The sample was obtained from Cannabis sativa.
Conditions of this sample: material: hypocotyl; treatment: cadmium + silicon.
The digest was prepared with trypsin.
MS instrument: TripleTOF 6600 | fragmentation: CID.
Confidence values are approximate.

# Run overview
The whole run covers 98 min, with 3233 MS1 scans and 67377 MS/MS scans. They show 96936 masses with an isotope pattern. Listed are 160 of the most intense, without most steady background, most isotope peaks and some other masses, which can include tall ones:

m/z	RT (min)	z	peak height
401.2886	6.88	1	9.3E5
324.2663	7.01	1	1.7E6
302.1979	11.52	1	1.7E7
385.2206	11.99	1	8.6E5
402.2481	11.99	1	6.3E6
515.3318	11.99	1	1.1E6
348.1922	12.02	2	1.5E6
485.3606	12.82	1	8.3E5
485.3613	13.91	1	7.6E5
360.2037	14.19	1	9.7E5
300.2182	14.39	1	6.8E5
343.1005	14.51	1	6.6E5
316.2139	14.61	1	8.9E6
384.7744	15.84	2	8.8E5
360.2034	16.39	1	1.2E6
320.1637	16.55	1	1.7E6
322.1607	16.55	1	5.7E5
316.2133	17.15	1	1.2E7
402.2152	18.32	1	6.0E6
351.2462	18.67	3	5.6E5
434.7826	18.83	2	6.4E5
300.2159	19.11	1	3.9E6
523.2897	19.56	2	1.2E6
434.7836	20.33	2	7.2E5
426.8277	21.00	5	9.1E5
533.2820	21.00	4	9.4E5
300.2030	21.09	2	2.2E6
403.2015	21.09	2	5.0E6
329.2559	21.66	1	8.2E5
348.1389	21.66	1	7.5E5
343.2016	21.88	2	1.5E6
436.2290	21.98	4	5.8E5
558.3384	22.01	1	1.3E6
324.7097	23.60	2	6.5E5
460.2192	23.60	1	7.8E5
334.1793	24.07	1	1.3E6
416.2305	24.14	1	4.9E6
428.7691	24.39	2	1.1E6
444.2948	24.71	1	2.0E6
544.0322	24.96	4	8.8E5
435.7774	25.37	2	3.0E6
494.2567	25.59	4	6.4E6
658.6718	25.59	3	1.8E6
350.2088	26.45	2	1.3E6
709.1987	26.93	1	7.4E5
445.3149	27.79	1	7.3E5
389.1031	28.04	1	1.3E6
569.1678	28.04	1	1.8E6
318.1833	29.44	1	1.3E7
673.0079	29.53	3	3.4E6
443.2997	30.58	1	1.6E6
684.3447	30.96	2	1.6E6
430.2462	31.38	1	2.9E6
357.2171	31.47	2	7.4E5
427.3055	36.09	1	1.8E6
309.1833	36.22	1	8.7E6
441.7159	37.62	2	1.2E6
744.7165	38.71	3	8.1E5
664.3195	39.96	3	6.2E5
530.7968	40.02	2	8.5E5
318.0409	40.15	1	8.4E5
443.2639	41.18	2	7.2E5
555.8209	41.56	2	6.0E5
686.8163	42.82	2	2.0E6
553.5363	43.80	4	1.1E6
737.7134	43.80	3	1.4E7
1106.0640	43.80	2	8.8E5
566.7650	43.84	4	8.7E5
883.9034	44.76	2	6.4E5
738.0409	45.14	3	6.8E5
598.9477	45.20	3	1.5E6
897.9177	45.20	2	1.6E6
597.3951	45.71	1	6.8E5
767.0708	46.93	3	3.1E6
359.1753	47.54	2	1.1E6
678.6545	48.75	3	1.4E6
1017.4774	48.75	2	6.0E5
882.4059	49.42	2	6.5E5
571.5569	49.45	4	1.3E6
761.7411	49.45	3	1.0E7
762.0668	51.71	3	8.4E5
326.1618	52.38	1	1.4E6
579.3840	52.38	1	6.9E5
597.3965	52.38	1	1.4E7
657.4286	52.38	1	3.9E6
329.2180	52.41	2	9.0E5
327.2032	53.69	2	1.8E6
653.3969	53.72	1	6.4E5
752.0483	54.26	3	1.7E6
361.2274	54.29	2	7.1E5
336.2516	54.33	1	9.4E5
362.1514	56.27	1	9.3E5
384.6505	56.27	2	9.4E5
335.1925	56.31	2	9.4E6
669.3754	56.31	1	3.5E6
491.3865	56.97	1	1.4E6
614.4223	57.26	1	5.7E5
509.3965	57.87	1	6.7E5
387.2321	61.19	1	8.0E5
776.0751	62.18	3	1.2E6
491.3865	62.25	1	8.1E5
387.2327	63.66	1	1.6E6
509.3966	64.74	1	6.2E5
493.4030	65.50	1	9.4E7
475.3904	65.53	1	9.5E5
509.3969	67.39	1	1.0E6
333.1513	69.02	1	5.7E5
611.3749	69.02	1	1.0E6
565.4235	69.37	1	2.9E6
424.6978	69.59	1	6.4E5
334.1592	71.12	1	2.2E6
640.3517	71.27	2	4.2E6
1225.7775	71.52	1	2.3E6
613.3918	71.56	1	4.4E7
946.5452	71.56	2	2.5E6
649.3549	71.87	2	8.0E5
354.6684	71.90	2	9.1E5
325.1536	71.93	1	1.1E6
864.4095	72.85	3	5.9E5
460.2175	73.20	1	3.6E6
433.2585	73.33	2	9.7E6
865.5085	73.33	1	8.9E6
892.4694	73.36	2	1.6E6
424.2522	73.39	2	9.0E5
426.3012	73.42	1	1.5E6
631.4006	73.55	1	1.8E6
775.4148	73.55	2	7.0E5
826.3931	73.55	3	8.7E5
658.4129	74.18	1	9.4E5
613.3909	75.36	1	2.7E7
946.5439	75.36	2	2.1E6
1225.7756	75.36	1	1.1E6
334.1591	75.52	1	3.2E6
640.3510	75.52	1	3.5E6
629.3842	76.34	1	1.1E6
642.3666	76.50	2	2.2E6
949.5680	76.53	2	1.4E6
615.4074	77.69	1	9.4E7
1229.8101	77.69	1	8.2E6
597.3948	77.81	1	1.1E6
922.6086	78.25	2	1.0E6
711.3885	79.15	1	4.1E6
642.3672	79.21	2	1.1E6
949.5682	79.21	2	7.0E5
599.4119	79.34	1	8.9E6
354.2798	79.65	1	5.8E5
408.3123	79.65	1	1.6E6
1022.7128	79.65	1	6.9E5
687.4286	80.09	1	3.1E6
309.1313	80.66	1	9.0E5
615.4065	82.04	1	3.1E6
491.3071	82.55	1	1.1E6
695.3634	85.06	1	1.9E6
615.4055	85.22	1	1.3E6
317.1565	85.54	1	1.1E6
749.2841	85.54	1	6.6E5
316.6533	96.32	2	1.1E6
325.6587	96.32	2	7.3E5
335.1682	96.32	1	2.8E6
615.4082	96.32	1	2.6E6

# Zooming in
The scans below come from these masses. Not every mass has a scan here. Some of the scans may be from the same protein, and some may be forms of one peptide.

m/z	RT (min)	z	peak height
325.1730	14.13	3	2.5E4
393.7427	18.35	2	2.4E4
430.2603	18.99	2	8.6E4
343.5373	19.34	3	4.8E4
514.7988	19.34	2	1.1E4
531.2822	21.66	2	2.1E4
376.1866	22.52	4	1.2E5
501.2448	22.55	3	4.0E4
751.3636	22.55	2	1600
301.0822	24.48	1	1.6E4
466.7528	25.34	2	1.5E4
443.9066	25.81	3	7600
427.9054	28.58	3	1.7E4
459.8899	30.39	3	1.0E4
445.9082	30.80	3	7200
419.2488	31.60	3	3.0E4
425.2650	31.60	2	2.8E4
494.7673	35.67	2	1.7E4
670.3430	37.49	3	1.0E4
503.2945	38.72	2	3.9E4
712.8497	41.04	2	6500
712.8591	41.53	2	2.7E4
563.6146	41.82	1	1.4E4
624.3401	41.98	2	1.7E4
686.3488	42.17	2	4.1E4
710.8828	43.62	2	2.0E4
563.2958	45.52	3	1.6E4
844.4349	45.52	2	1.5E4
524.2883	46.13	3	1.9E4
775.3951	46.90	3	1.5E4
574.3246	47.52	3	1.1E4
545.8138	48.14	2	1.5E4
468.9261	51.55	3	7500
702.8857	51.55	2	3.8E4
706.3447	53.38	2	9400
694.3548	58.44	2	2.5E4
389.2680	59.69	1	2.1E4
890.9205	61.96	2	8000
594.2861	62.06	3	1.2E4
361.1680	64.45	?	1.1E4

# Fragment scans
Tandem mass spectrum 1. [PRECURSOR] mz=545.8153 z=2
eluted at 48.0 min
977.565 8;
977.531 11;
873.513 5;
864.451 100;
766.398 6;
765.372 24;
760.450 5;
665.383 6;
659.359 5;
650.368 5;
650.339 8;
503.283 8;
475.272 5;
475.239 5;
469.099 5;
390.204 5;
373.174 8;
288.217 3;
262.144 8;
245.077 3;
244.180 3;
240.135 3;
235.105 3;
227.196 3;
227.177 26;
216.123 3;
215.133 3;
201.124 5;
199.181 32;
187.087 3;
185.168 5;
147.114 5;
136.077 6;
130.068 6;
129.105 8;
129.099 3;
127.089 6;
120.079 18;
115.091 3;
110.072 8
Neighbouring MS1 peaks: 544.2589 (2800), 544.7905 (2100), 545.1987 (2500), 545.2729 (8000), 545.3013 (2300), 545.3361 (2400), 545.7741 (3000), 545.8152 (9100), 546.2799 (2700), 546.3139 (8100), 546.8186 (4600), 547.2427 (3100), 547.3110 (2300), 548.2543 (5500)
Candidate: ILVDFLQDK
P(correct): 99%
Not ruled out: none close
From: 50S ribosomal protein L12, chloroplastic (A0A803QJ33)
Annotated peaks:
mz,ion
147.114,y1
262.144,y2
390.204,y3
503.283,y4
650.339,y5
765.372,y6
864.451,y7
977.531,y8
227.177,b2
129.105,y1-H2O
373.174,y3-NH3
199.181,a2
120.079,imm(F)

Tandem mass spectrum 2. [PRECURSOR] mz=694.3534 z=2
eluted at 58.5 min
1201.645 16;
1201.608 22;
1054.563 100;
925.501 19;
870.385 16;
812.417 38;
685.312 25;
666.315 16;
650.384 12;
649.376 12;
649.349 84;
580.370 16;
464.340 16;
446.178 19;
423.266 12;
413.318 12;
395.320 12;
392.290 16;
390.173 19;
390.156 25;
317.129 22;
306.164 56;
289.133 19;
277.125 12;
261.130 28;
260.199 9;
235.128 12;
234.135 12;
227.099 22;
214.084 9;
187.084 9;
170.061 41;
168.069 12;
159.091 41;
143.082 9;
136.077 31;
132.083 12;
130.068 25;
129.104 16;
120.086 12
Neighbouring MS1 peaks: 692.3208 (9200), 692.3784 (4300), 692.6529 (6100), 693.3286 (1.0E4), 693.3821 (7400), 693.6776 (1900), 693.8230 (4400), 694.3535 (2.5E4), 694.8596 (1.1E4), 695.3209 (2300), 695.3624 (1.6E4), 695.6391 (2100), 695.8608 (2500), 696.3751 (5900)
Candidate: WFELYPEYLK
P(correct): 99%
Not ruled out: none close
From: Carboxypeptidase (A0AB40ECH6)
Annotated peaks:
mz,ion
260.199,y2
423.266,y3
649.349,y5
812.417,y6
925.501,y7
1054.563,y8
1201.608,y9
129.104,y1-H2O
306.164,a2
136.077,imm(Y)
159.091,imm(W)

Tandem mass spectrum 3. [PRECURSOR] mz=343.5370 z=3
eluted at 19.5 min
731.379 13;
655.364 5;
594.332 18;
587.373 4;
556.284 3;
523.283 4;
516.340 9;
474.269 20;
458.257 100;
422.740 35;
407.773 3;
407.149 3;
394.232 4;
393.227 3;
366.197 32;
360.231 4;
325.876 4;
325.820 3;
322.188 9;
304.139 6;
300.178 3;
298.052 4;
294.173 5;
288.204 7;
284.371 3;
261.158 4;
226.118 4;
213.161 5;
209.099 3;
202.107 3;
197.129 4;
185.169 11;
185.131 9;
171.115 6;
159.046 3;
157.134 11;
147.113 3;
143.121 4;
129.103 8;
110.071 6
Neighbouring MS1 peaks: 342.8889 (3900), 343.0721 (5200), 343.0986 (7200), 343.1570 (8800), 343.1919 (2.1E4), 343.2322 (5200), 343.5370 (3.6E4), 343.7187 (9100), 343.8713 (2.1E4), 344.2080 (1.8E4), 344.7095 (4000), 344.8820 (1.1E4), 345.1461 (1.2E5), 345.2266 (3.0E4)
Candidate: IAIHAYVNK
P(correct): 99%
Not ruled out: none close
From: (R)-mandelonitrile lyase (G4B88_016288, A0A7J6GLR3)
Annotated peaks:
mz,ion
147.113,y1
261.158,y2
360.231,y3
523.283,y4
594.332,y5
731.379,y6
366.197,y6++
422.740,y7++
458.257,y8++
185.131,b2
129.103,y1-H2O
157.134,a2
322.188,int(AIH)
393.227,int(AIHA)
110.071,imm(H)

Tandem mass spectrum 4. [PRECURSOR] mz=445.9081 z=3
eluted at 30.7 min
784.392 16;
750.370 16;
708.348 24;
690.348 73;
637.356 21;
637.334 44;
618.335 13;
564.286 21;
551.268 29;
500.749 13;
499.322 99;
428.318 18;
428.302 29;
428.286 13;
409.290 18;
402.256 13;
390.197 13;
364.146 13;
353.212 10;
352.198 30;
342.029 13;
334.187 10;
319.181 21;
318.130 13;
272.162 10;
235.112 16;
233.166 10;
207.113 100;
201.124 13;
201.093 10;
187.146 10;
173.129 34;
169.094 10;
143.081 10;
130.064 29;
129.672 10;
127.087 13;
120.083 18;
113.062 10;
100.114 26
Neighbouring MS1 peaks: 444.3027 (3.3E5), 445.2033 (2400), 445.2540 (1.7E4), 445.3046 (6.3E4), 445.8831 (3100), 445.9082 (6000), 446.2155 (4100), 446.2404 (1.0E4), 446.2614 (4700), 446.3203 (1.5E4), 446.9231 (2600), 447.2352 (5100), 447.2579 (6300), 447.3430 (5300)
Candidate: TLHPDWSPAAIK
P(correct): 90%
Not ruled out: none close
From: Subtilisin-like protease (F8388_021335, A0A7J6GFU8)
Annotated peaks:
mz,ion
499.322,y5
352.198,b3
564.286,b5
750.370,b6
334.187,b3-H2O
187.146,a2

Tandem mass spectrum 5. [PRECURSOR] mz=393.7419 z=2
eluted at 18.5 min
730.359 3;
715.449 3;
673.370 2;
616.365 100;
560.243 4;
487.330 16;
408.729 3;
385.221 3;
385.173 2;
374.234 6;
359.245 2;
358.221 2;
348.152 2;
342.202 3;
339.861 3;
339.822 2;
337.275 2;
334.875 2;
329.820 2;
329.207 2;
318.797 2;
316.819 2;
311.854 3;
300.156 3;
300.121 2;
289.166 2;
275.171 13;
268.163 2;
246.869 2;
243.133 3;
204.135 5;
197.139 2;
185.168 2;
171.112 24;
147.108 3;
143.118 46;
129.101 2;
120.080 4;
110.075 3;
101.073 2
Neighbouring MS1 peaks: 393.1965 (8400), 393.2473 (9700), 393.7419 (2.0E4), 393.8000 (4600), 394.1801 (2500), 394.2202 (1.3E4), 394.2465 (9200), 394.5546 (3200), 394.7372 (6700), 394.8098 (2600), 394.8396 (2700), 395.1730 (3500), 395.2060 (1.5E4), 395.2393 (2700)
Candidate: AVELVAGK
P(correct): 95%
Not ruled out: none close
From: DUF642 domain-containing protein (A0AB40EC82)
Annotated peaks:
mz,ion
204.135,y2
275.171,y3
374.234,y4
487.330,y5
616.365,y6
358.221,y7++
171.112,b2
300.156,b3
129.101,y1-H2O
143.118,a2
385.221,prec-NH3++
243.133,int(EL)
342.202,int(VEL)

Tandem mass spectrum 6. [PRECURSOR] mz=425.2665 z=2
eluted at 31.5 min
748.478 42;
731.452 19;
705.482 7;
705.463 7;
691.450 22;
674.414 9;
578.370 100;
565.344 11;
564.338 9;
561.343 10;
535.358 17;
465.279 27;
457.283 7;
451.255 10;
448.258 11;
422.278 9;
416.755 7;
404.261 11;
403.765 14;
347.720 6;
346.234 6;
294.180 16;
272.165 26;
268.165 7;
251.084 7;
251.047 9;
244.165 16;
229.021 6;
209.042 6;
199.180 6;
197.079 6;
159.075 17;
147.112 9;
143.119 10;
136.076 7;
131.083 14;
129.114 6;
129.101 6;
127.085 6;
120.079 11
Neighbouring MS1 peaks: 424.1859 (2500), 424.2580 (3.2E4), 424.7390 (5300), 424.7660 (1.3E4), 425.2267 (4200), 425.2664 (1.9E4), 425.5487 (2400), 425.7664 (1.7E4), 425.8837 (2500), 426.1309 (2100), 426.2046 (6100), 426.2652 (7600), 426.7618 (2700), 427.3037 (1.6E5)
Candidate: ASLGVKFK
P(correct): 55%
Not ruled out: none close
From: Histone-lysine N-methyltransferase SUVR5 (F8388_017020, A0A7J6HF99), if the peptide is right
Annotated peaks:
mz,ion
147.112,y1
294.180,y2
422.278,y3
578.370,y5
691.450,y6
346.234,y6++
159.075,b2
272.165,b3
129.101,y1-H2O
561.343,y5-NH3
674.414,y6-NH3
131.083,a2
244.165,a3
416.755,prec-NH3++
120.079,imm(F)

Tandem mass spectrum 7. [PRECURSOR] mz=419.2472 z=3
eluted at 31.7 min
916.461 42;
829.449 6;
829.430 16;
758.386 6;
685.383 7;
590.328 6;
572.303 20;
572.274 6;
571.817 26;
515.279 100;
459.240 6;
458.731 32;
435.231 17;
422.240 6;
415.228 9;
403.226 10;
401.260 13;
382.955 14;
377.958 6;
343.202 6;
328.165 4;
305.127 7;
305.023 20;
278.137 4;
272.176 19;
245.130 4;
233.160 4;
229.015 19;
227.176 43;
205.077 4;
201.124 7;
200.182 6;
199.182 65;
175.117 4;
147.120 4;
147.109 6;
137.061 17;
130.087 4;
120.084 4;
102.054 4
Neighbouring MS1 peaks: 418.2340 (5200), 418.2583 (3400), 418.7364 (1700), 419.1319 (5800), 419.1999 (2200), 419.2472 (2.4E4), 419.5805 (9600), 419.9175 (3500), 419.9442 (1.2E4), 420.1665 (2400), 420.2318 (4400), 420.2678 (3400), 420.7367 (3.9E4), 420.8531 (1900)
Candidate: ILISGSIHYPR
P(correct): 98%
Not ruled out: none close
From: Beta-galactosidase (G4B88_013723, A0A7J6HTJ7)
Annotated peaks:
mz,ion
175.117,y1
272.176,y2
435.231,y3
572.303,y4
685.383,y5
829.430,y7
916.461,y8
458.731,y8++
515.279,y9++
571.817,y10++
227.176,b2
278.137,y4-NH3++
199.182,a2
201.124,int(IS)

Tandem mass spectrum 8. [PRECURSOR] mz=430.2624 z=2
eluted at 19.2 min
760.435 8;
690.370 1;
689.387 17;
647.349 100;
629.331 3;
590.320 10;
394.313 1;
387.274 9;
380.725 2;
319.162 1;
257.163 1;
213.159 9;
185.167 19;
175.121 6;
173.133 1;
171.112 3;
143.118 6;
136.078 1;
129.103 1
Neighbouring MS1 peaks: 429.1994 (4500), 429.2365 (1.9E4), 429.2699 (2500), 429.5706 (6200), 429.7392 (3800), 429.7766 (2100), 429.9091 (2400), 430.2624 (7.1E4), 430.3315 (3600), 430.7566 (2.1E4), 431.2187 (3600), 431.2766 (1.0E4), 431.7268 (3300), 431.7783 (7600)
Candidate: VIGTNSLR
P(correct): 90%
Not ruled out: none close
From: (R)-mandelonitrile lyase (G4B88_016288, A0A7J6GLR3)
Annotated peaks:
mz,ion
175.121,y1
590.320,y5
647.349,y6
760.435,y7
380.725,y7++
213.159,b2
629.331,y6-H2O
185.167,a2
143.118,int(IG-CO)
171.112,int(IG)

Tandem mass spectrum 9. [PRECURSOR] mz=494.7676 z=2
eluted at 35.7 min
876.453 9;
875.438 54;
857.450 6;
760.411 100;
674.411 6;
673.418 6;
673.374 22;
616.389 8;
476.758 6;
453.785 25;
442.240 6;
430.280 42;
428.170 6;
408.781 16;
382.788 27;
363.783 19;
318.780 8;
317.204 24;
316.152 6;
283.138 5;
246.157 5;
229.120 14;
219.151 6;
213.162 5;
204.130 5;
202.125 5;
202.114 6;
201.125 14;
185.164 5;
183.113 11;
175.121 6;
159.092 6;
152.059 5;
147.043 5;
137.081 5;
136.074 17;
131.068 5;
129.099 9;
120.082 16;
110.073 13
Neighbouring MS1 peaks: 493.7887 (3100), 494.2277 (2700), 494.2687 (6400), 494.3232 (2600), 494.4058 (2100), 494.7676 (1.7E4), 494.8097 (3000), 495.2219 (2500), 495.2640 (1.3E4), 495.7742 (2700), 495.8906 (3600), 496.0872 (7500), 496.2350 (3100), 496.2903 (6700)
Candidate: LDSGWLAAR
P(correct): 99%
Not ruled out: none close
From: Lysosomal beta A mannosidase (F8388_015794, A0A7J6FGF7)
Annotated peaks:
mz,ion
175.121,y1
246.157,y2
430.280,y4
673.374,y6
760.411,y7
875.438,y8
229.120,b2
316.152,b3
201.125,a2
159.092,imm(W)

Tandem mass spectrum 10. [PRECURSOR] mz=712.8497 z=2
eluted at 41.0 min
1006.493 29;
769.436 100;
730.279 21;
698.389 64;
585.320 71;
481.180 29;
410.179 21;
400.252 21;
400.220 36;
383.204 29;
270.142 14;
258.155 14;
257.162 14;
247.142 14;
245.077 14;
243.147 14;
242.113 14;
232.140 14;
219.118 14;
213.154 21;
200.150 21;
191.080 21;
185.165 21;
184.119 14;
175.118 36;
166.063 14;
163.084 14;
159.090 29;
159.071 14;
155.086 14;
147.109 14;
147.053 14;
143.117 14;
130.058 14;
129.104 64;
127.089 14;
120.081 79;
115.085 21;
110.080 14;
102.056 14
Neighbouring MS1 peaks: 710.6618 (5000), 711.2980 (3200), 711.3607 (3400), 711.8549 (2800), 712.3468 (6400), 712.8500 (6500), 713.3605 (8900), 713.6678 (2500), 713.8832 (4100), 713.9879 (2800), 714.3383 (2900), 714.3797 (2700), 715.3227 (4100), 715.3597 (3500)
Candidate: VFFDM[+15.9949]AIGGAPAGR
P(correct): 90%
Not ruled out: none close
From: Peptidyl-prolyl cis-trans isomerase (G4B88_006676, A0A7J6EG53)
Annotated peaks:
mz,ion
175.118,y1
232.140,y2
585.320,y7
698.389,y8
769.436,y9
247.142,b2
383.204,y4-NH3
120.081,imm(F)

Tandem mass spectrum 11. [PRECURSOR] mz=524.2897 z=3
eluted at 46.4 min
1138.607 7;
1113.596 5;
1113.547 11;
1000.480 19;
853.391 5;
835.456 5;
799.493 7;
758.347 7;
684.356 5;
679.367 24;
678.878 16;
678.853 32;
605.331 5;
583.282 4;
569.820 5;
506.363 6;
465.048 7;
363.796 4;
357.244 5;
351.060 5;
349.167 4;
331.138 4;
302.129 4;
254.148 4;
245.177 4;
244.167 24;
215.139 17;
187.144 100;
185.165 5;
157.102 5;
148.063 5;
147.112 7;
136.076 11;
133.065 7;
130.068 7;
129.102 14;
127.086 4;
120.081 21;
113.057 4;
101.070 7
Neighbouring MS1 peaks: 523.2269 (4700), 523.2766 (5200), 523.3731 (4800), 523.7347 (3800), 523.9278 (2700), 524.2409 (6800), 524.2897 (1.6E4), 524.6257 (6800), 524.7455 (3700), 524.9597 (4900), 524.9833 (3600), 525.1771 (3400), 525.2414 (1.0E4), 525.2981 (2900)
Candidate: TLFASDHSLLELPK
P(correct): 99%
Not ruled out: none close
From: Peroxidase (A0A803PEL4)
Annotated peaks:
mz,ion
147.112,y1
244.167,y2
357.244,y3
799.493,y7
1138.607,y10
605.331,y11++
678.853,y12++
215.139,b2
129.102,y1-H2O
187.144,a2
120.081,imm(F)

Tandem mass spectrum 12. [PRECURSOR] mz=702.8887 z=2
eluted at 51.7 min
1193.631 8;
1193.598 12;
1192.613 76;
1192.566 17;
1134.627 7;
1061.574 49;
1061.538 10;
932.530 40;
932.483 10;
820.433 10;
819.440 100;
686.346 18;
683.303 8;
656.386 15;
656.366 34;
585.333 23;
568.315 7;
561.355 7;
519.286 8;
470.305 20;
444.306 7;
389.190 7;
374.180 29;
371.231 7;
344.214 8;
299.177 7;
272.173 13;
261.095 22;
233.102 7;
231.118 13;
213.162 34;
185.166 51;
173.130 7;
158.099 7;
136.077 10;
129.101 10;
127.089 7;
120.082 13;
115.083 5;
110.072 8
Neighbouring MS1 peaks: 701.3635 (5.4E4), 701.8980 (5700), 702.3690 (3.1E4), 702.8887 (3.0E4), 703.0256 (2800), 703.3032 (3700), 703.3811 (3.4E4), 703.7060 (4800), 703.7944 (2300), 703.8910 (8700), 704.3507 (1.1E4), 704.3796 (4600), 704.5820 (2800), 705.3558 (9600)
Candidate: IVMELYADVVPR
P(correct): 99%
Not ruled out: none close
From: Peptidyl-prolyl cis-trans isomerase (G4B88_006676, A0A7J6EG53)
Annotated peaks:
mz,ion
272.173,y2
470.305,y4
585.333,y5
656.366,y6
819.440,y7
932.530,y8
1061.574,y9
1192.613,y10
213.162,b2
820.433,b7
568.315,b5-H2O
185.166,a2
231.118,int(VM)
136.077,imm(Y)

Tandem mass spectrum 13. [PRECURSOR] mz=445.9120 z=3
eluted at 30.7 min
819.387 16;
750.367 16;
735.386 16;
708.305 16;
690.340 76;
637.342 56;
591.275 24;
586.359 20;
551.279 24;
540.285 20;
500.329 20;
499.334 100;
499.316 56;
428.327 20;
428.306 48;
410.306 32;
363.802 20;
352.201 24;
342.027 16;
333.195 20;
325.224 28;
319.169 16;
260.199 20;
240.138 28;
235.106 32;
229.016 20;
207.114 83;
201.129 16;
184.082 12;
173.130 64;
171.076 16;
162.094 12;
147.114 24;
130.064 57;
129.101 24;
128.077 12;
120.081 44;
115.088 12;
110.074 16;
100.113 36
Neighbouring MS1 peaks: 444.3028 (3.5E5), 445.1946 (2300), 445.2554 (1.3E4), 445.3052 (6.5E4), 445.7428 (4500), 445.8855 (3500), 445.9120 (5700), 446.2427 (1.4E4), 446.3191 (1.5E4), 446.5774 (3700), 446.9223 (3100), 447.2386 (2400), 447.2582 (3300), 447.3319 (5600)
The same precursor as scan 4 and at about the same time. Recurring here: that scan's b3, b6 and y5.
Candidate: TLHPDWSPAAIK
P(correct): 90%
Not ruled out: none close
From: Subtilisin-like protease (F8388_021335, A0A7J6GFU8)
Annotated peaks:
mz,ion
147.114,y1
260.199,y2
499.334,y5
586.359,y6
352.201,b3
750.367,b6
819.387,b7-H2O
110.074,imm(H)

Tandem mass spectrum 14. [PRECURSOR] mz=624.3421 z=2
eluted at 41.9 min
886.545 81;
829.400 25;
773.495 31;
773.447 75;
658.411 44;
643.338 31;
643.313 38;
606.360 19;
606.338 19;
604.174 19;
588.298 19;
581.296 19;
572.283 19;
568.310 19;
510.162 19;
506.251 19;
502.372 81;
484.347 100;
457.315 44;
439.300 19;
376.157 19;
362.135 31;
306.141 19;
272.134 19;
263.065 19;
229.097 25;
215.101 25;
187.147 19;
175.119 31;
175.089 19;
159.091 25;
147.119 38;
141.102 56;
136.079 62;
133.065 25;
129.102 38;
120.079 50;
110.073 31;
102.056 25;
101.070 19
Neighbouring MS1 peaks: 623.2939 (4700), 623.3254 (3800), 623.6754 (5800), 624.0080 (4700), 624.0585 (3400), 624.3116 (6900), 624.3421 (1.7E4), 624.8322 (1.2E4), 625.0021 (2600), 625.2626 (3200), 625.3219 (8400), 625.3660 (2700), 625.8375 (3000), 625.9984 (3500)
Candidate: VDM[+15.9949]LDGVTILR
P(correct): 90%
Not ruled out: none close
From: Large ribosomal subunit protein uL6 alpha-beta domain-containing protein (LOC115716386, A0A7J6GBM4)
Annotated peaks:
mz,ion
175.119,y1
658.411,y6
773.447,y7
886.545,y8
215.101,b2
362.135,b3

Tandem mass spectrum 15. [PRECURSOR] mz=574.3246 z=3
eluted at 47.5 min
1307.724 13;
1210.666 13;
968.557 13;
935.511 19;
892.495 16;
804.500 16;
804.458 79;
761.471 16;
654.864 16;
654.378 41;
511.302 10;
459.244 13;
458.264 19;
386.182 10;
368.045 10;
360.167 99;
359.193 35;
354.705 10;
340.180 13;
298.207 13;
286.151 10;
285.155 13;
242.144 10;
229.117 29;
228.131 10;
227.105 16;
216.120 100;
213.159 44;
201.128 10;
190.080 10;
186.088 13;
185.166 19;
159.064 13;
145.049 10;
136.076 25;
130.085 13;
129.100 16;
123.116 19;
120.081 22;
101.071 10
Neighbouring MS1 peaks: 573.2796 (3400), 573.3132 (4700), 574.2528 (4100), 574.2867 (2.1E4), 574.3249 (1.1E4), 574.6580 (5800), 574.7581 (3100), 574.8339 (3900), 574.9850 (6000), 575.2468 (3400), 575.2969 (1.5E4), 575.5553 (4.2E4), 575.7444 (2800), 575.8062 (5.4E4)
Candidate: LDGQPELFIHIVPDK
P(correct): 90%
Not ruled out: none close
From: Histidine kinase/HSP90-like ATPase domain-containing protein (LOC115724627, A0A803QBN9)
Annotated peaks:
mz,ion
359.193,y3
458.264,y4
354.705,y6++
968.557,y8
1210.666,y10
1307.724,y11
654.378,y11++
229.117,b2
130.085,y1-NH3
804.458,y7-NH3
511.302,int(LFIH)
101.071,imm(Q)
120.081,imm(F)

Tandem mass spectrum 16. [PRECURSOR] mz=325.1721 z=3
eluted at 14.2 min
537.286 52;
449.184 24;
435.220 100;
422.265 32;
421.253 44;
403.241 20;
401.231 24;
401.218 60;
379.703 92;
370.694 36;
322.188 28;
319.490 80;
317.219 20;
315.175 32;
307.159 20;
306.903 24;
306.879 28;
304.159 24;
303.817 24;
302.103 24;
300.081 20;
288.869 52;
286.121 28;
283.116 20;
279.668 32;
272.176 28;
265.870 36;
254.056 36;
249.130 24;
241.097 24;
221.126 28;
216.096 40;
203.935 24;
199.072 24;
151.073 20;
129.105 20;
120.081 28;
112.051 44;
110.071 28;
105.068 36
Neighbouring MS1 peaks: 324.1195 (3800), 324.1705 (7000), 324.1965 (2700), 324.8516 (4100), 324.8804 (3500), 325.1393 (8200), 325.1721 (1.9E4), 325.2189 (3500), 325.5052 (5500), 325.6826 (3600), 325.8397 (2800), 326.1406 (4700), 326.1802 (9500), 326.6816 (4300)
Candidate: SQEAHVFR
P(correct): 75%
Not ruled out: none close
From: Beta-galactosidase (G4B88_013723, A0A7J6HTJ7), if the peptide is right
Annotated peaks:
mz,ion
322.188,y2
421.253,y3
315.175,y5++
379.703,y6++
216.096,b2
403.241,y3-H2O
370.694,y6-H2O++
435.220,y7-NH3++
199.072,b2-NH3
319.490,prec-NH3+++
110.071,imm(H)
120.081,imm(F)

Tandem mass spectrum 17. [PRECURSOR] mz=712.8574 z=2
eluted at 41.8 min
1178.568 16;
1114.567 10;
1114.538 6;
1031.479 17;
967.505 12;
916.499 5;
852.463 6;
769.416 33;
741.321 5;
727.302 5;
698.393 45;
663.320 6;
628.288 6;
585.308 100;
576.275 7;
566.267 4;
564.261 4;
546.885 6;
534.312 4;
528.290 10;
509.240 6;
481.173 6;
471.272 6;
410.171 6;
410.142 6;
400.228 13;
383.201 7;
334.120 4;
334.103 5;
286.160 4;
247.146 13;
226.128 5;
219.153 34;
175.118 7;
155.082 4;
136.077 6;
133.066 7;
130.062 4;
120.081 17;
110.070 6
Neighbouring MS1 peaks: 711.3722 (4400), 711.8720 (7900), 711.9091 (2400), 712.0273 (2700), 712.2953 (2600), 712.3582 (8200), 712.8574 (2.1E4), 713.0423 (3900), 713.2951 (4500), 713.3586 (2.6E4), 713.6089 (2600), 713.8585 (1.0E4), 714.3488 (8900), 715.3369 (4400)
The same precursor as scan 10. The peaks in common include scan 10's b2, y1, y7 and y8.
Candidate: VFFDM[+15.9949]AIGGAPAGR
P(correct): 99%
Not ruled out: none close
From: Peptidyl-prolyl cis-trans isomerase (G4B88_006676, A0A7J6EG53)
Annotated peaks:
mz,ion
175.118,y1
400.228,y4
471.272,y5
528.290,y6
585.308,y7
698.393,y8
1031.479,y11
1178.568,y12
663.320,y13++
247.146,b2
509.240,b4
727.302,b6
383.201,y4-NH3
852.463,y10-CH4SO
1114.567,y12-CH4SO
219.153,a2
410.171,int(FFD)
481.173,int(FDM[+15.9949]A)
120.081,imm(F)

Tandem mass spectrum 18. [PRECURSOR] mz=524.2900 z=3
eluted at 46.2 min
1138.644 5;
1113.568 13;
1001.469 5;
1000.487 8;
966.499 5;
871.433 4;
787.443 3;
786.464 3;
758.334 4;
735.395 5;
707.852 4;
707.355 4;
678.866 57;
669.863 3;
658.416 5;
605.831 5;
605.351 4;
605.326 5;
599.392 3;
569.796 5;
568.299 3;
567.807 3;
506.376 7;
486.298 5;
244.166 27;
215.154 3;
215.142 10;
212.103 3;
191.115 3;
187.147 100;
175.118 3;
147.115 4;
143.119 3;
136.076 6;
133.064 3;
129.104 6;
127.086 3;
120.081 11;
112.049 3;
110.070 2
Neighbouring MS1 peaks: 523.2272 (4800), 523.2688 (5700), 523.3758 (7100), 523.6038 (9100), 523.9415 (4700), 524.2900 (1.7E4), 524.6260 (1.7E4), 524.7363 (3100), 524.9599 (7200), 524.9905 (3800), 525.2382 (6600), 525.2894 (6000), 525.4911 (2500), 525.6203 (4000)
The same precursor as scan 11 and at about the same time. The peaks in common include scan 11's b2, y1, y2, y11++ and y12++.
Candidate: TLFASDHSLLELPK
P(correct): 90%
Not ruled out: none close
From: Peroxidase (A0A803PEL4)
Annotated peaks:
mz,ion
147.115,y1
244.166,y2
486.298,y4
605.326,y11++
678.866,y12++
735.395,y13++
215.142,b2
129.104,y1-H2O
669.863,y12-H2O++
187.147,a2
110.070,imm(H)
120.081,imm(F)
605.831,y11++ M+1

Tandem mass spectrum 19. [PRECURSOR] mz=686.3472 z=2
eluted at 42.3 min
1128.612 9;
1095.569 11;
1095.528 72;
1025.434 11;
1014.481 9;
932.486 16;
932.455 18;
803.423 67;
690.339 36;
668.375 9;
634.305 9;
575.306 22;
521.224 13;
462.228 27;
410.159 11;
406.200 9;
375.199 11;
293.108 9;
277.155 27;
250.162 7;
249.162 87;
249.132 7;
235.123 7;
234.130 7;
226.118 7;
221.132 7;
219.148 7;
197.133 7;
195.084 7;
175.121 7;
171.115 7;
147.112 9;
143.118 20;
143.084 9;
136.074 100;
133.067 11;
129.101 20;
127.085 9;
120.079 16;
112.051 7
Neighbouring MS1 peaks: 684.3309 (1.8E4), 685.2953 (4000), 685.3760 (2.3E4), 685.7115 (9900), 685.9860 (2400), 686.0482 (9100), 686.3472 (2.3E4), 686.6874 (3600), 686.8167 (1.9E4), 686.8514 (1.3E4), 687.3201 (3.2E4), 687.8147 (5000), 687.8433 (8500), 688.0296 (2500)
Candidate: YLYELDLSNNK
P(correct): 99%
Not ruled out: none close
From: Uncharacterized protein (G4B88_022260, A0A7J6EE95)
Annotated peaks:
mz,ion
147.112,y1
375.199,y3
462.228,y4
575.306,y5
690.339,y6
803.423,y7
932.455,y8
1095.528,y9
277.155,b2
129.101,y1-H2O
249.162,a2
521.224,int(YELD)
136.074,imm(Y)

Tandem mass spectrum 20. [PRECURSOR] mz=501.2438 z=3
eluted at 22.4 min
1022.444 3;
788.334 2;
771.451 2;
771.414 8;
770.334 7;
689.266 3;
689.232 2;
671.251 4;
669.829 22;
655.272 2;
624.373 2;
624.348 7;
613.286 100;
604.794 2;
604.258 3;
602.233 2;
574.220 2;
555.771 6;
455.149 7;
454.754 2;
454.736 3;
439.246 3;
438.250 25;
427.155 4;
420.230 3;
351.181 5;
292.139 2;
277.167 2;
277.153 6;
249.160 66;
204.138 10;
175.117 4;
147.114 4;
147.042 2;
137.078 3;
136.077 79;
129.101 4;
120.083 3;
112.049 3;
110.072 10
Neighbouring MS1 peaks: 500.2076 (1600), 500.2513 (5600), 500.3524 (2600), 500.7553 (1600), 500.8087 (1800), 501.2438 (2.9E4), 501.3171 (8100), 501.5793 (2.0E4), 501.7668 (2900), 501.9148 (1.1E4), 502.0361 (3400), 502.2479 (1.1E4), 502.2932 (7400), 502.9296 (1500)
Candidate: YIDSDHFSVPHGK
P(correct): 99%
Not ruled out: none close
From: DUF642 domain-containing protein (A0AB40EC82)
Annotated peaks:
mz,ion
147.114,y1
204.138,y2
438.250,y4
624.348,y6
771.414,y7
454.736,y8++
555.771,y10++
613.286,y11++
669.829,y12++
277.153,b2
249.160,a2
292.139,int(PHG)
110.072,imm(H)
120.083,imm(F)
136.077,imm(Y)
137.078,imm(Y) M+1

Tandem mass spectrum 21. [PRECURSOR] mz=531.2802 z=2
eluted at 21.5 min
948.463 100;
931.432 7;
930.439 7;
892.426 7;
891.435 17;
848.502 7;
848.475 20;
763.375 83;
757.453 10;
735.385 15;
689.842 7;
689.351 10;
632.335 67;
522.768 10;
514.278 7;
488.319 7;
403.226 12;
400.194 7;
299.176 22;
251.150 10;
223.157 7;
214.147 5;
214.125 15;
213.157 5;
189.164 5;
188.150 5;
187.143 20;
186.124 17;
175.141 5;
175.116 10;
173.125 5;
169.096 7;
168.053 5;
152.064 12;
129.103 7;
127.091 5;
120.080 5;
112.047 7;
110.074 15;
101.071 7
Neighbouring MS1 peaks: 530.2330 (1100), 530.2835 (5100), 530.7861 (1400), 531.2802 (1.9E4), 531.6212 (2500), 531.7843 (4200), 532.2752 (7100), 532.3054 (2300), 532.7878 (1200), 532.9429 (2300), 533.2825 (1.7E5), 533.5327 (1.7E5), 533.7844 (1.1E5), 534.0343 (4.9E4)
Candidate: IGQMTQIDR
P(correct): 95%
Not ruled out: none close
From: Uncharacterized protein (G4B88_016104, A0A7J6FGX0)
Annotated peaks:
mz,ion
175.116,y1
403.226,y3
632.335,y5
763.375,y6
891.435,y7
948.463,y8
299.176,b3
930.439,y8-H2O
931.432,y8-NH3
522.768,prec-NH3++
101.071,imm(Q)

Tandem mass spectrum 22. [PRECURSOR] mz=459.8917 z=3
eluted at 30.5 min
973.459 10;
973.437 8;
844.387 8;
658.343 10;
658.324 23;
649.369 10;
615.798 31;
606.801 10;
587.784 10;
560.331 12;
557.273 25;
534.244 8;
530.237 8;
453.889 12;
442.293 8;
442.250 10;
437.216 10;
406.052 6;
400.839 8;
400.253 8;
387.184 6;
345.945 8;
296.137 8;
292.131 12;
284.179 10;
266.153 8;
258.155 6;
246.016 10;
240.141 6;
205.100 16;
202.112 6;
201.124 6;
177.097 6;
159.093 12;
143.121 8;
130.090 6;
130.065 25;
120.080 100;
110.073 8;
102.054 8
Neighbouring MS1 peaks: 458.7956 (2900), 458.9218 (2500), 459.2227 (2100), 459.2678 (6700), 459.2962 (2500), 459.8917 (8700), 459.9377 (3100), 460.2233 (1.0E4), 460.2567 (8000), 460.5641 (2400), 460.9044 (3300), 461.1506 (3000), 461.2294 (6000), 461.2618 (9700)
Candidate: FGSIEWTDGTHK
P(correct): 99%
Not ruled out: none close
From: Uncharacterized protein (G4B88_024883, A0A7J6G8Z5)
Annotated peaks:
mz,ion
284.179,y2
442.250,y4
557.273,y5
658.324,y6
844.387,y7
973.437,y8
615.798,y11++
205.100,b2
292.131,b3
606.801,y11-H2O++
453.889,prec-H2O+++
201.124,int(SI)
296.137,int(GTH)
110.073,imm(H)
120.080,imm(F)
159.093,imm(W)

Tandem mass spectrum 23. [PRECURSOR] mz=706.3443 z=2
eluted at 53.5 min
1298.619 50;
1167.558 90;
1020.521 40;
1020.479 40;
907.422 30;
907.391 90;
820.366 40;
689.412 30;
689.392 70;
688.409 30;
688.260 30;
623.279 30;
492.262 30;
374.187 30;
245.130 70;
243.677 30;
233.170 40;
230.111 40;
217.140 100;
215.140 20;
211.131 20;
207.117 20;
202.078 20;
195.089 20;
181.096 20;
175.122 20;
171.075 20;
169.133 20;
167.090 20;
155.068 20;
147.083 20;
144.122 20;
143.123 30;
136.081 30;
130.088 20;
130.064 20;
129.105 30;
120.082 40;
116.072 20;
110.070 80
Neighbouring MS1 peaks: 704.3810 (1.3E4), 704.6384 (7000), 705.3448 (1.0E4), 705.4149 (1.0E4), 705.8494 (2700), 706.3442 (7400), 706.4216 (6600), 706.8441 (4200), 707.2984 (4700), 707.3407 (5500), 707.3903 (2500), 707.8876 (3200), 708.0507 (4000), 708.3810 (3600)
Candidate: IMFLSTYYSMR
P(correct): 99%
Not ruled out: none close
From: DUF642 domain-containing protein (A0AB40EC82)
Annotated peaks:
mz,ion
175.122,y1
820.366,y6
907.391,y7
1020.479,y8
1167.558,y9
245.130,b2
374.187,b3-H2O
217.140,a2
120.082,imm(F)

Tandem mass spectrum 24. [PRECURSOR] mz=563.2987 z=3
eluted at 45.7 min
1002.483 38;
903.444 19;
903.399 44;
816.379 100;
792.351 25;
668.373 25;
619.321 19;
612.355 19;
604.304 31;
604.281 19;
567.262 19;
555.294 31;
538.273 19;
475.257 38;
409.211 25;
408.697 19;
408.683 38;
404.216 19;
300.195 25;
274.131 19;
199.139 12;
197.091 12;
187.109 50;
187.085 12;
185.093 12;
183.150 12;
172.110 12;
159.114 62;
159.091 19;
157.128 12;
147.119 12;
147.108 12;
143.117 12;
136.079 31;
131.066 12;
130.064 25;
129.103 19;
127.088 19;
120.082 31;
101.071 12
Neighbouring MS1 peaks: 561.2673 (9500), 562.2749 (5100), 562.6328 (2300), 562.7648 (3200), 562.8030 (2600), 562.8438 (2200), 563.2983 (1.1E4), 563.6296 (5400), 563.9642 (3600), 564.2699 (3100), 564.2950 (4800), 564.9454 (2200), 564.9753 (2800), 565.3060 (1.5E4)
Candidate: SVIISWVSPDEPGSSK
P(correct): 90%
Not ruled out: none close
From: Purple acid phosphatase (G4B88_025827, A0A7J6G5V2)
Annotated peaks:
mz,ion
475.257,y5
604.304,y6
816.379,y8
408.697,y8++
903.399,y9
1002.483,y10
187.109,b2
300.195,b3
129.103,y1-H2O
668.373,b6-H2O
159.114,a2
185.093,int(SP)
159.091,imm(W)

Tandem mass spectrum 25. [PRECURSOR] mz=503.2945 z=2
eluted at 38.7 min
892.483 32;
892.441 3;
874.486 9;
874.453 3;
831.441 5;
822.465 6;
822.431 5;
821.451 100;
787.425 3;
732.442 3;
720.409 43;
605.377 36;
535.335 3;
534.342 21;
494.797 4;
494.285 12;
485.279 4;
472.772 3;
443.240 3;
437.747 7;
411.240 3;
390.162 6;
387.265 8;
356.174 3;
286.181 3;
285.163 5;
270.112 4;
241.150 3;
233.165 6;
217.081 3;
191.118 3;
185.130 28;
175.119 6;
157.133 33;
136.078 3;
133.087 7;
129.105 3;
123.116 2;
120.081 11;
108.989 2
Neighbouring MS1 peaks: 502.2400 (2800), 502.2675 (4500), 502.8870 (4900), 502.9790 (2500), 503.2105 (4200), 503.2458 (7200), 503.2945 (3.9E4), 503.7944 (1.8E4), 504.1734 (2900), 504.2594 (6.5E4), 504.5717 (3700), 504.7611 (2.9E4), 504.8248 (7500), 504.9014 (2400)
Candidate: LATDAFVLR
P(correct): 99%
Not ruled out: none close
From: Purple acid phosphatase (G4B88_025827, A0A7J6G5V2)
Annotated peaks:
mz,ion
175.119,y1
387.265,y3
534.342,y4
605.377,y5
720.409,y6
821.451,y7
892.483,y8
185.130,b2
286.181,b3
874.486,y8-H2O
437.747,y8-H2O++
157.133,a2
494.285,prec-H2O++
217.081,int(TD)
120.081,imm(F)

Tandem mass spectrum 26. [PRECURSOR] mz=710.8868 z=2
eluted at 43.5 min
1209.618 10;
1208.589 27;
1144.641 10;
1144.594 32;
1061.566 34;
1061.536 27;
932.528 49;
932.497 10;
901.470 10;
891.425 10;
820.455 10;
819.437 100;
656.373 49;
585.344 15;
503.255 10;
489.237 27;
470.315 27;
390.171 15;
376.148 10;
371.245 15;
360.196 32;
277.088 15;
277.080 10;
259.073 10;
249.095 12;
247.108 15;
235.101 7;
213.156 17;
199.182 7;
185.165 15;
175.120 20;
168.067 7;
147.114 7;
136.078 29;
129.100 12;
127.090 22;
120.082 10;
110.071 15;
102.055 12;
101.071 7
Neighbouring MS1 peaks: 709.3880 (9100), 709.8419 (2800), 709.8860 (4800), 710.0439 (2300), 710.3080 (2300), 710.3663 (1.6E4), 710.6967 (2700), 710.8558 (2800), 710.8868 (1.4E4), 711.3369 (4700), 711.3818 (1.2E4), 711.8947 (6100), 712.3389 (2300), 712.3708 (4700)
Compared with scan 12, the neutral mass is about 16.00 Da heavier. Recurring here: scan 12's b2, y4, y5, y6, y7, y8 and y9. Shifted by that mass: that scan's y10 to 1208.589.
Candidate: IVM[+15.9949]ELYADVVPR
P(correct): 99%
Not ruled out: none close
From: Peptidyl-prolyl cis-trans isomerase (G4B88_006676, A0A7J6EG53)
Annotated peaks:
mz,ion
175.120,y1
371.245,y3
470.315,y4
585.344,y5
656.373,y6
819.437,y7
932.528,y8
1061.566,y9
1208.589,y10
213.156,b2
360.196,b3
489.237,b4
185.165,a2
259.073,int(M[+15.9949]E-H2O)
277.088,int(M[+15.9949]E)
390.171,int(M[+15.9949]EL)
102.055,imm(E)
136.078,imm(Y)

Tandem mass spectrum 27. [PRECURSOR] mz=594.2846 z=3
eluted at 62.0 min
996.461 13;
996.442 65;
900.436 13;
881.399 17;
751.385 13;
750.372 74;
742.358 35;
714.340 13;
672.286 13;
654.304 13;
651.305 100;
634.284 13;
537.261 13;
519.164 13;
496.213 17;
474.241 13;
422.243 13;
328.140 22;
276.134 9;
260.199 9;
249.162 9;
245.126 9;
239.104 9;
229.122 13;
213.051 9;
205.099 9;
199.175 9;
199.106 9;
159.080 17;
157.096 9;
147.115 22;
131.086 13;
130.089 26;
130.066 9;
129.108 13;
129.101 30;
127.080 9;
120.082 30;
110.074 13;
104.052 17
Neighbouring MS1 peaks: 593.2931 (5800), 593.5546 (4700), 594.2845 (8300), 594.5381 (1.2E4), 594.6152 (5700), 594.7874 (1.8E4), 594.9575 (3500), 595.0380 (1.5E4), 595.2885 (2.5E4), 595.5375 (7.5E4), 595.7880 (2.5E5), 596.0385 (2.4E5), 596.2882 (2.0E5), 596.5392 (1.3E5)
Candidate: ASPETWIDMVNDFQK
P(correct): 99%
Not ruled out: none close
From: Uncharacterized protein (G4B88_016104, A0A7J6FGX0)
Annotated peaks:
mz,ion
147.115,y1
422.243,y3
537.261,y4
651.305,y5
750.372,y6
881.399,y7
996.442,y8
672.286,b6
129.101,y1-H2O
130.089,y1-NH3
634.284,y5-NH3
276.134,int(FQ)
104.052,imm(M)
120.082,imm(F)

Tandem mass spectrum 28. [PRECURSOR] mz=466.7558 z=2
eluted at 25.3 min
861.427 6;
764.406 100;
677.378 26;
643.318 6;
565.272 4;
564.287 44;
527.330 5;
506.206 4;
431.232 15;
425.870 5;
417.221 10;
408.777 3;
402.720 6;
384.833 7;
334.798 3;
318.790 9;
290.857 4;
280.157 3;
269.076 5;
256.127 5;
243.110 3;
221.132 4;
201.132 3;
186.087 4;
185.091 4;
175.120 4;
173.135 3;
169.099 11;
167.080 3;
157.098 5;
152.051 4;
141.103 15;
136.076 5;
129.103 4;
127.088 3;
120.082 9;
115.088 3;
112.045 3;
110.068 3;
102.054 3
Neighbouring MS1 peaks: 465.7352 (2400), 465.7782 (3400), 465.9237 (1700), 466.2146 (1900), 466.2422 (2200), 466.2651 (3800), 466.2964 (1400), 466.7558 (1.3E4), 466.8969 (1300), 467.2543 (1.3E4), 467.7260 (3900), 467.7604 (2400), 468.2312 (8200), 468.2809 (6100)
Candidate: APSLFNQR
P(correct): 99%
Not ruled out: none close
From: Small ribosomal subunit protein eS1 (A0A803PHN5)
Annotated peaks:
mz,ion
175.120,y1
417.221,y3
564.287,y4
677.378,y5
764.406,y6
431.232,y7++
169.099,b2
256.127,b3
141.103,a2
157.098,int(PS-CO)
185.091,int(PS)
243.110,int(NQ)
120.082,imm(F)

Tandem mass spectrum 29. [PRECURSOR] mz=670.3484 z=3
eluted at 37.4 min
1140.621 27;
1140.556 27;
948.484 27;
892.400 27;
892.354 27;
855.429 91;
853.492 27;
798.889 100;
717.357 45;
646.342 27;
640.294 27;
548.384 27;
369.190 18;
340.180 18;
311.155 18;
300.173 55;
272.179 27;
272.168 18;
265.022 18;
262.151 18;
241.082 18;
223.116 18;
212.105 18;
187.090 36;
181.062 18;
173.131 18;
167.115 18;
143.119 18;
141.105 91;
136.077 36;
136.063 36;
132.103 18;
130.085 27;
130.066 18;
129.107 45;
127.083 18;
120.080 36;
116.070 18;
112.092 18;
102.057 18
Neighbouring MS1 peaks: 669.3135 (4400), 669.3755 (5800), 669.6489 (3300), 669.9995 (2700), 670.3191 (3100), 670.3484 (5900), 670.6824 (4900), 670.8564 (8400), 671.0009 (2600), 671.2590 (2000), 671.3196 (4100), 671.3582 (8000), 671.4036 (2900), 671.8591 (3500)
Candidate: IWIYSGDTDGRVPVTSSR
P(correct): 90%
Not ruled out: none close
From: Carboxypeptidase (F8388_025973, A0A7J6EEA4)
Annotated peaks:
mz,ion
262.151,y2
717.357,y14++
798.889,y15++
855.429,y16++
948.484,y17++
300.173,b2
272.179,a2
136.077,imm(Y)

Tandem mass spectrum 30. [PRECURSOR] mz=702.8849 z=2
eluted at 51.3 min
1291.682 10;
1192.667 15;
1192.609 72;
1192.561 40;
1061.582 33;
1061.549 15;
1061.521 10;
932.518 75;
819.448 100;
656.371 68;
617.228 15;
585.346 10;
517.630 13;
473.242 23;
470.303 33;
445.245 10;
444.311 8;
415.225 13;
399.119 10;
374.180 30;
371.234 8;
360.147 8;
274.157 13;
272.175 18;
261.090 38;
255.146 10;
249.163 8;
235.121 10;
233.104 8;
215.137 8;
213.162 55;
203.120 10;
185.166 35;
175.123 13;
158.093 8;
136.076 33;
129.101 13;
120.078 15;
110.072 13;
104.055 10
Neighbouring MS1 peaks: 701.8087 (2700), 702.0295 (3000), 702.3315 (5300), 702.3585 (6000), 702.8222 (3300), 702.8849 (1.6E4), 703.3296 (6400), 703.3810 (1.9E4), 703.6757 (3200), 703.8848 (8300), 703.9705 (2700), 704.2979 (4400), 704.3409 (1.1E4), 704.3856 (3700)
The same precursor as scan 12 and at about the same time. Shared peaks include scan 12's b2, y2, y4, y5, y6, y7, y8 and y10.
Candidate: IVMELYADVVPR
P(correct): 99%
Not ruled out: none close
From: Peptidyl-prolyl cis-trans isomerase (G4B88_006676, A0A7J6EG53)
Annotated peaks:
mz,ion
272.175,y2
371.234,y3
470.303,y4
585.346,y5
656.371,y6
819.448,y7
932.518,y8
1061.549,y9
1192.609,y10
1291.682,y11
213.162,b2
473.242,b4
158.093,y1-NH3
255.146,y2-NH3
185.166,a2
445.245,a4
261.090,int(ME)
104.055,imm(M)
136.076,imm(Y)

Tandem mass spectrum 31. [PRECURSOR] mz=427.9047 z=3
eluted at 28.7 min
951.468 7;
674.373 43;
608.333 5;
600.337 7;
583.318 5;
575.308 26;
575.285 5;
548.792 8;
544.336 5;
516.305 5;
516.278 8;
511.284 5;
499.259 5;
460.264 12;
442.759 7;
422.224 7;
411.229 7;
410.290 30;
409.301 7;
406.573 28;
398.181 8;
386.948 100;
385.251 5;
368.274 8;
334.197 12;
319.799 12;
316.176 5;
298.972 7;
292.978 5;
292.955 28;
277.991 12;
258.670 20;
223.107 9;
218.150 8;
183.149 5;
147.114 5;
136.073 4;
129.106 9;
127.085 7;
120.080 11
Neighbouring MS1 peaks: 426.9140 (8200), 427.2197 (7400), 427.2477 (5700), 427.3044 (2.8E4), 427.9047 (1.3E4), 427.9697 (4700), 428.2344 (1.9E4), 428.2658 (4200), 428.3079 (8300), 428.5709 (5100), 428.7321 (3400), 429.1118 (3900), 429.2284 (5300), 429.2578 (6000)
Candidate: M[+15.9949]IHPIVDELAK
P(correct): 99%
Not ruled out: none close
From: Thioredoxin domain-containing protein (A0AB40E9Q2)
Annotated peaks:
mz,ion
147.114,y1
218.150,y2
575.308,y5
674.373,y6
442.759,y8++
511.284,y9++
398.181,b3
608.333,b5
951.468,b8
422.224,prec-NH3+++

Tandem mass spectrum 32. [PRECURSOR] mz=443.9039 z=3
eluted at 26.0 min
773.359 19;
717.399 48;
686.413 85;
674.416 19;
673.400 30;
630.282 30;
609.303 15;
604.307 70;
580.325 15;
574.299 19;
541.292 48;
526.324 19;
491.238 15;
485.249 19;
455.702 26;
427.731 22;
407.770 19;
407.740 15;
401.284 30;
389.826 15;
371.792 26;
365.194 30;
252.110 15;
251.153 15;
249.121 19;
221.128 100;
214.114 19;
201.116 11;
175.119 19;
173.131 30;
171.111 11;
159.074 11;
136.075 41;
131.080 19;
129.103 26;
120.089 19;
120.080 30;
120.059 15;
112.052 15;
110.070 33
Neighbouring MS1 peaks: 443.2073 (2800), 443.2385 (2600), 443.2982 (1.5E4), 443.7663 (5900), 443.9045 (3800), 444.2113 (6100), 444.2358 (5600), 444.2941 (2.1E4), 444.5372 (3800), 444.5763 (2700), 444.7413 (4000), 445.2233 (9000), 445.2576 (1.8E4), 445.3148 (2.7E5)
Candidate: TFINHISENVR
P(correct): 98%
Not ruled out: none close
From: Protein kinase domain-containing protein (G4B88_001567, A0A7J6I1H1)
Annotated peaks:
mz,ion
175.119,y1
604.307,y5
717.399,y6
427.731,y7++
541.292,y9++
249.121,b2
221.128,a2
365.194,int(INH)
110.070,imm(H)
120.080,imm(F)

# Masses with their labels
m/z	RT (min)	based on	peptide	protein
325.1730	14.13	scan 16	SQEAHVFR (uncertain)	Beta-galactosidase (A0A7J6HTJ7), if the peptide is right
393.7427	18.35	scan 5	AVELVAGK	DUF642 domain-containing protein (A0AB40EC82)
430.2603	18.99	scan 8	VIGTNSLR	(R)-mandelonitrile lyase (A0A7J6GLR3)
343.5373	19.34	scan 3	IAIHAYVNK	(R)-mandelonitrile lyase (A0A7J6GLR3)
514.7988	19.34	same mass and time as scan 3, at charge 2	IAIHAYVNK	(R)-mandelonitrile lyase (A0A7J6GLR3)
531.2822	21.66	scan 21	IGQMTQIDR	Uncharacterized protein (A0A7J6FGX0)
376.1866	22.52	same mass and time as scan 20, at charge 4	YIDSDHFSVPHGK	DUF642 domain-containing protein (A0AB40EC82)
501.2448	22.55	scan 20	YIDSDHFSVPHGK	DUF642 domain-containing protein (A0AB40EC82)
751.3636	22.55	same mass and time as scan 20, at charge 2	YIDSDHFSVPHGK	DUF642 domain-containing protein (A0AB40EC82)
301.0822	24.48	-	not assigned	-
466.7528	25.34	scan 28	APSLFNQR	Small ribosomal subunit protein eS1 (A0A803PHN5)
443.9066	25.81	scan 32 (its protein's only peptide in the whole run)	TFINHISENVR	Protein kinase domain-containing protein (A0A7J6I1H1) (rests on one peptide)
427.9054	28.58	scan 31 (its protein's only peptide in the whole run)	M[+15.9949]IHPIVDELAK	Thioredoxin domain-containing protein (A0AB40E9Q2) (rests on one peptide)
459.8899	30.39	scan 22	FGSIEWTDGTHK	Uncharacterized protein (A0A7J6G8Z5)
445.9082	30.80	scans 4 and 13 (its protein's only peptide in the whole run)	TLHPDWSPAAIK	Subtilisin-like protease (A0A7J6GFU8) (rests on one peptide)
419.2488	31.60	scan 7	ILISGSIHYPR	Beta-galactosidase (A0A7J6HTJ7)
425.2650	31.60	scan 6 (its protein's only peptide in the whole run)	ASLGVKFK (uncertain)	Histone-lysine N-methyltransferase SUVR5 (A0A7J6HF99), if the peptide is right (rests on one peptide)
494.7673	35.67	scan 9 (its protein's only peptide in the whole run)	LDSGWLAAR	Lysosomal beta A mannosidase (A0A7J6FGF7) (rests on one peptide)
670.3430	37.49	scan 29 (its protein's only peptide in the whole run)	IWIYSGDTDGRVPVTSSR	Carboxypeptidase (A0A7J6EEA4) (rests on one peptide)
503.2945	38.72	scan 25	LATDAFVLR	Purple acid phosphatase (A0A7J6G5V2)
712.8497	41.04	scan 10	VFFDM[+15.9949]AIGGAPAGR	Peptidyl-prolyl cis-trans isomerase (A0A7J6EG53)
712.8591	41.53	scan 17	VFFDM[+15.9949]AIGGAPAGR	Peptidyl-prolyl cis-trans isomerase (A0A7J6EG53)
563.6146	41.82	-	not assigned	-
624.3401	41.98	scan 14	VDM[+15.9949]LDGVTILR	Large ribosomal subunit protein uL6 alpha-beta domain-containing protein (A0A7J6GBM4)
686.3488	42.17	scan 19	YLYELDLSNNK	Uncharacterized protein (A0A7J6EE95)
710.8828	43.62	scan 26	IVM[+15.9949]ELYADVVPR	Peptidyl-prolyl cis-trans isomerase (A0A7J6EG53)
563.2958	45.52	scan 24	SVIISWVSPDEPGSSK	Purple acid phosphatase (A0A7J6G5V2)
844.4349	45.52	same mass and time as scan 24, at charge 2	SVIISWVSPDEPGSSK	Purple acid phosphatase (A0A7J6G5V2)
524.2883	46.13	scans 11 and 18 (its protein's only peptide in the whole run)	TLFASDHSLLELPK	Peroxidase (A0A803PEL4) (rests on one peptide)
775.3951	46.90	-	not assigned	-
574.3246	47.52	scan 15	LDGQPELFIHIVPDK	Histidine kinase/HSP90-like ATPase domain-containing protein (A0A803QBN9)
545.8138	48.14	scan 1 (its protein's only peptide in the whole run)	ILVDFLQDK	50S ribosomal protein L12, chloroplastic (A0A803QJ33) (rests on one peptide)
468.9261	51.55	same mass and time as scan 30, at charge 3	IVMELYADVVPR	Peptidyl-prolyl cis-trans isomerase (A0A7J6EG53)
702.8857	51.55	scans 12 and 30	IVMELYADVVPR	Peptidyl-prolyl cis-trans isomerase (A0A7J6EG53)
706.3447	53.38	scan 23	IMFLSTYYSMR	DUF642 domain-containing protein (A0AB40EC82)
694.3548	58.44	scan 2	WFELYPEYLK	Carboxypeptidase (A0AB40ECH6)
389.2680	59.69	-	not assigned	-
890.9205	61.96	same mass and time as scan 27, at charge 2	ASPETWIDMVNDFQK	Uncharacterized protein (A0A7J6FGX0)
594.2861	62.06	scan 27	ASPETWIDMVNDFQK	Uncharacterized protein (A0A7J6FGX0)
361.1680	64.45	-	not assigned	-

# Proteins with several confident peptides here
- Scans 3 and 8: 2 peptides of (R)-mandelonitrile lyase (G4B88_016288, A0A7J6GLR3). These scans cover residues 504-511 and 758-766 of its 2220 residues.
- Scans 5, 20 and 23: 3 peptides of DUF642 domain-containing protein (A0AB40EC82). These scans cover residues 237-249, 251-258 and 330-340 of its 364 residues.
- Scans 10, 12, 17, 26 and 30: 2 peptides of Peptidyl-prolyl cis-trans isomerase (G4B88_006676, A0A7J6EG53). These scans cover residues 6-31 of its 172 residues.
- Scans 21 and 27: 2 peptides of Uncharacterized protein (G4B88_016104, A0A7J6FGX0). These scans cover residues 54-62 and 90-104 of its 607 residues.
- Scans 24 and 25: 2 peptides of Purple acid phosphatase (G4B88_025827, A0A7J6G5V2). These scans cover residues 76-91 and 447-455 of its 921 residues.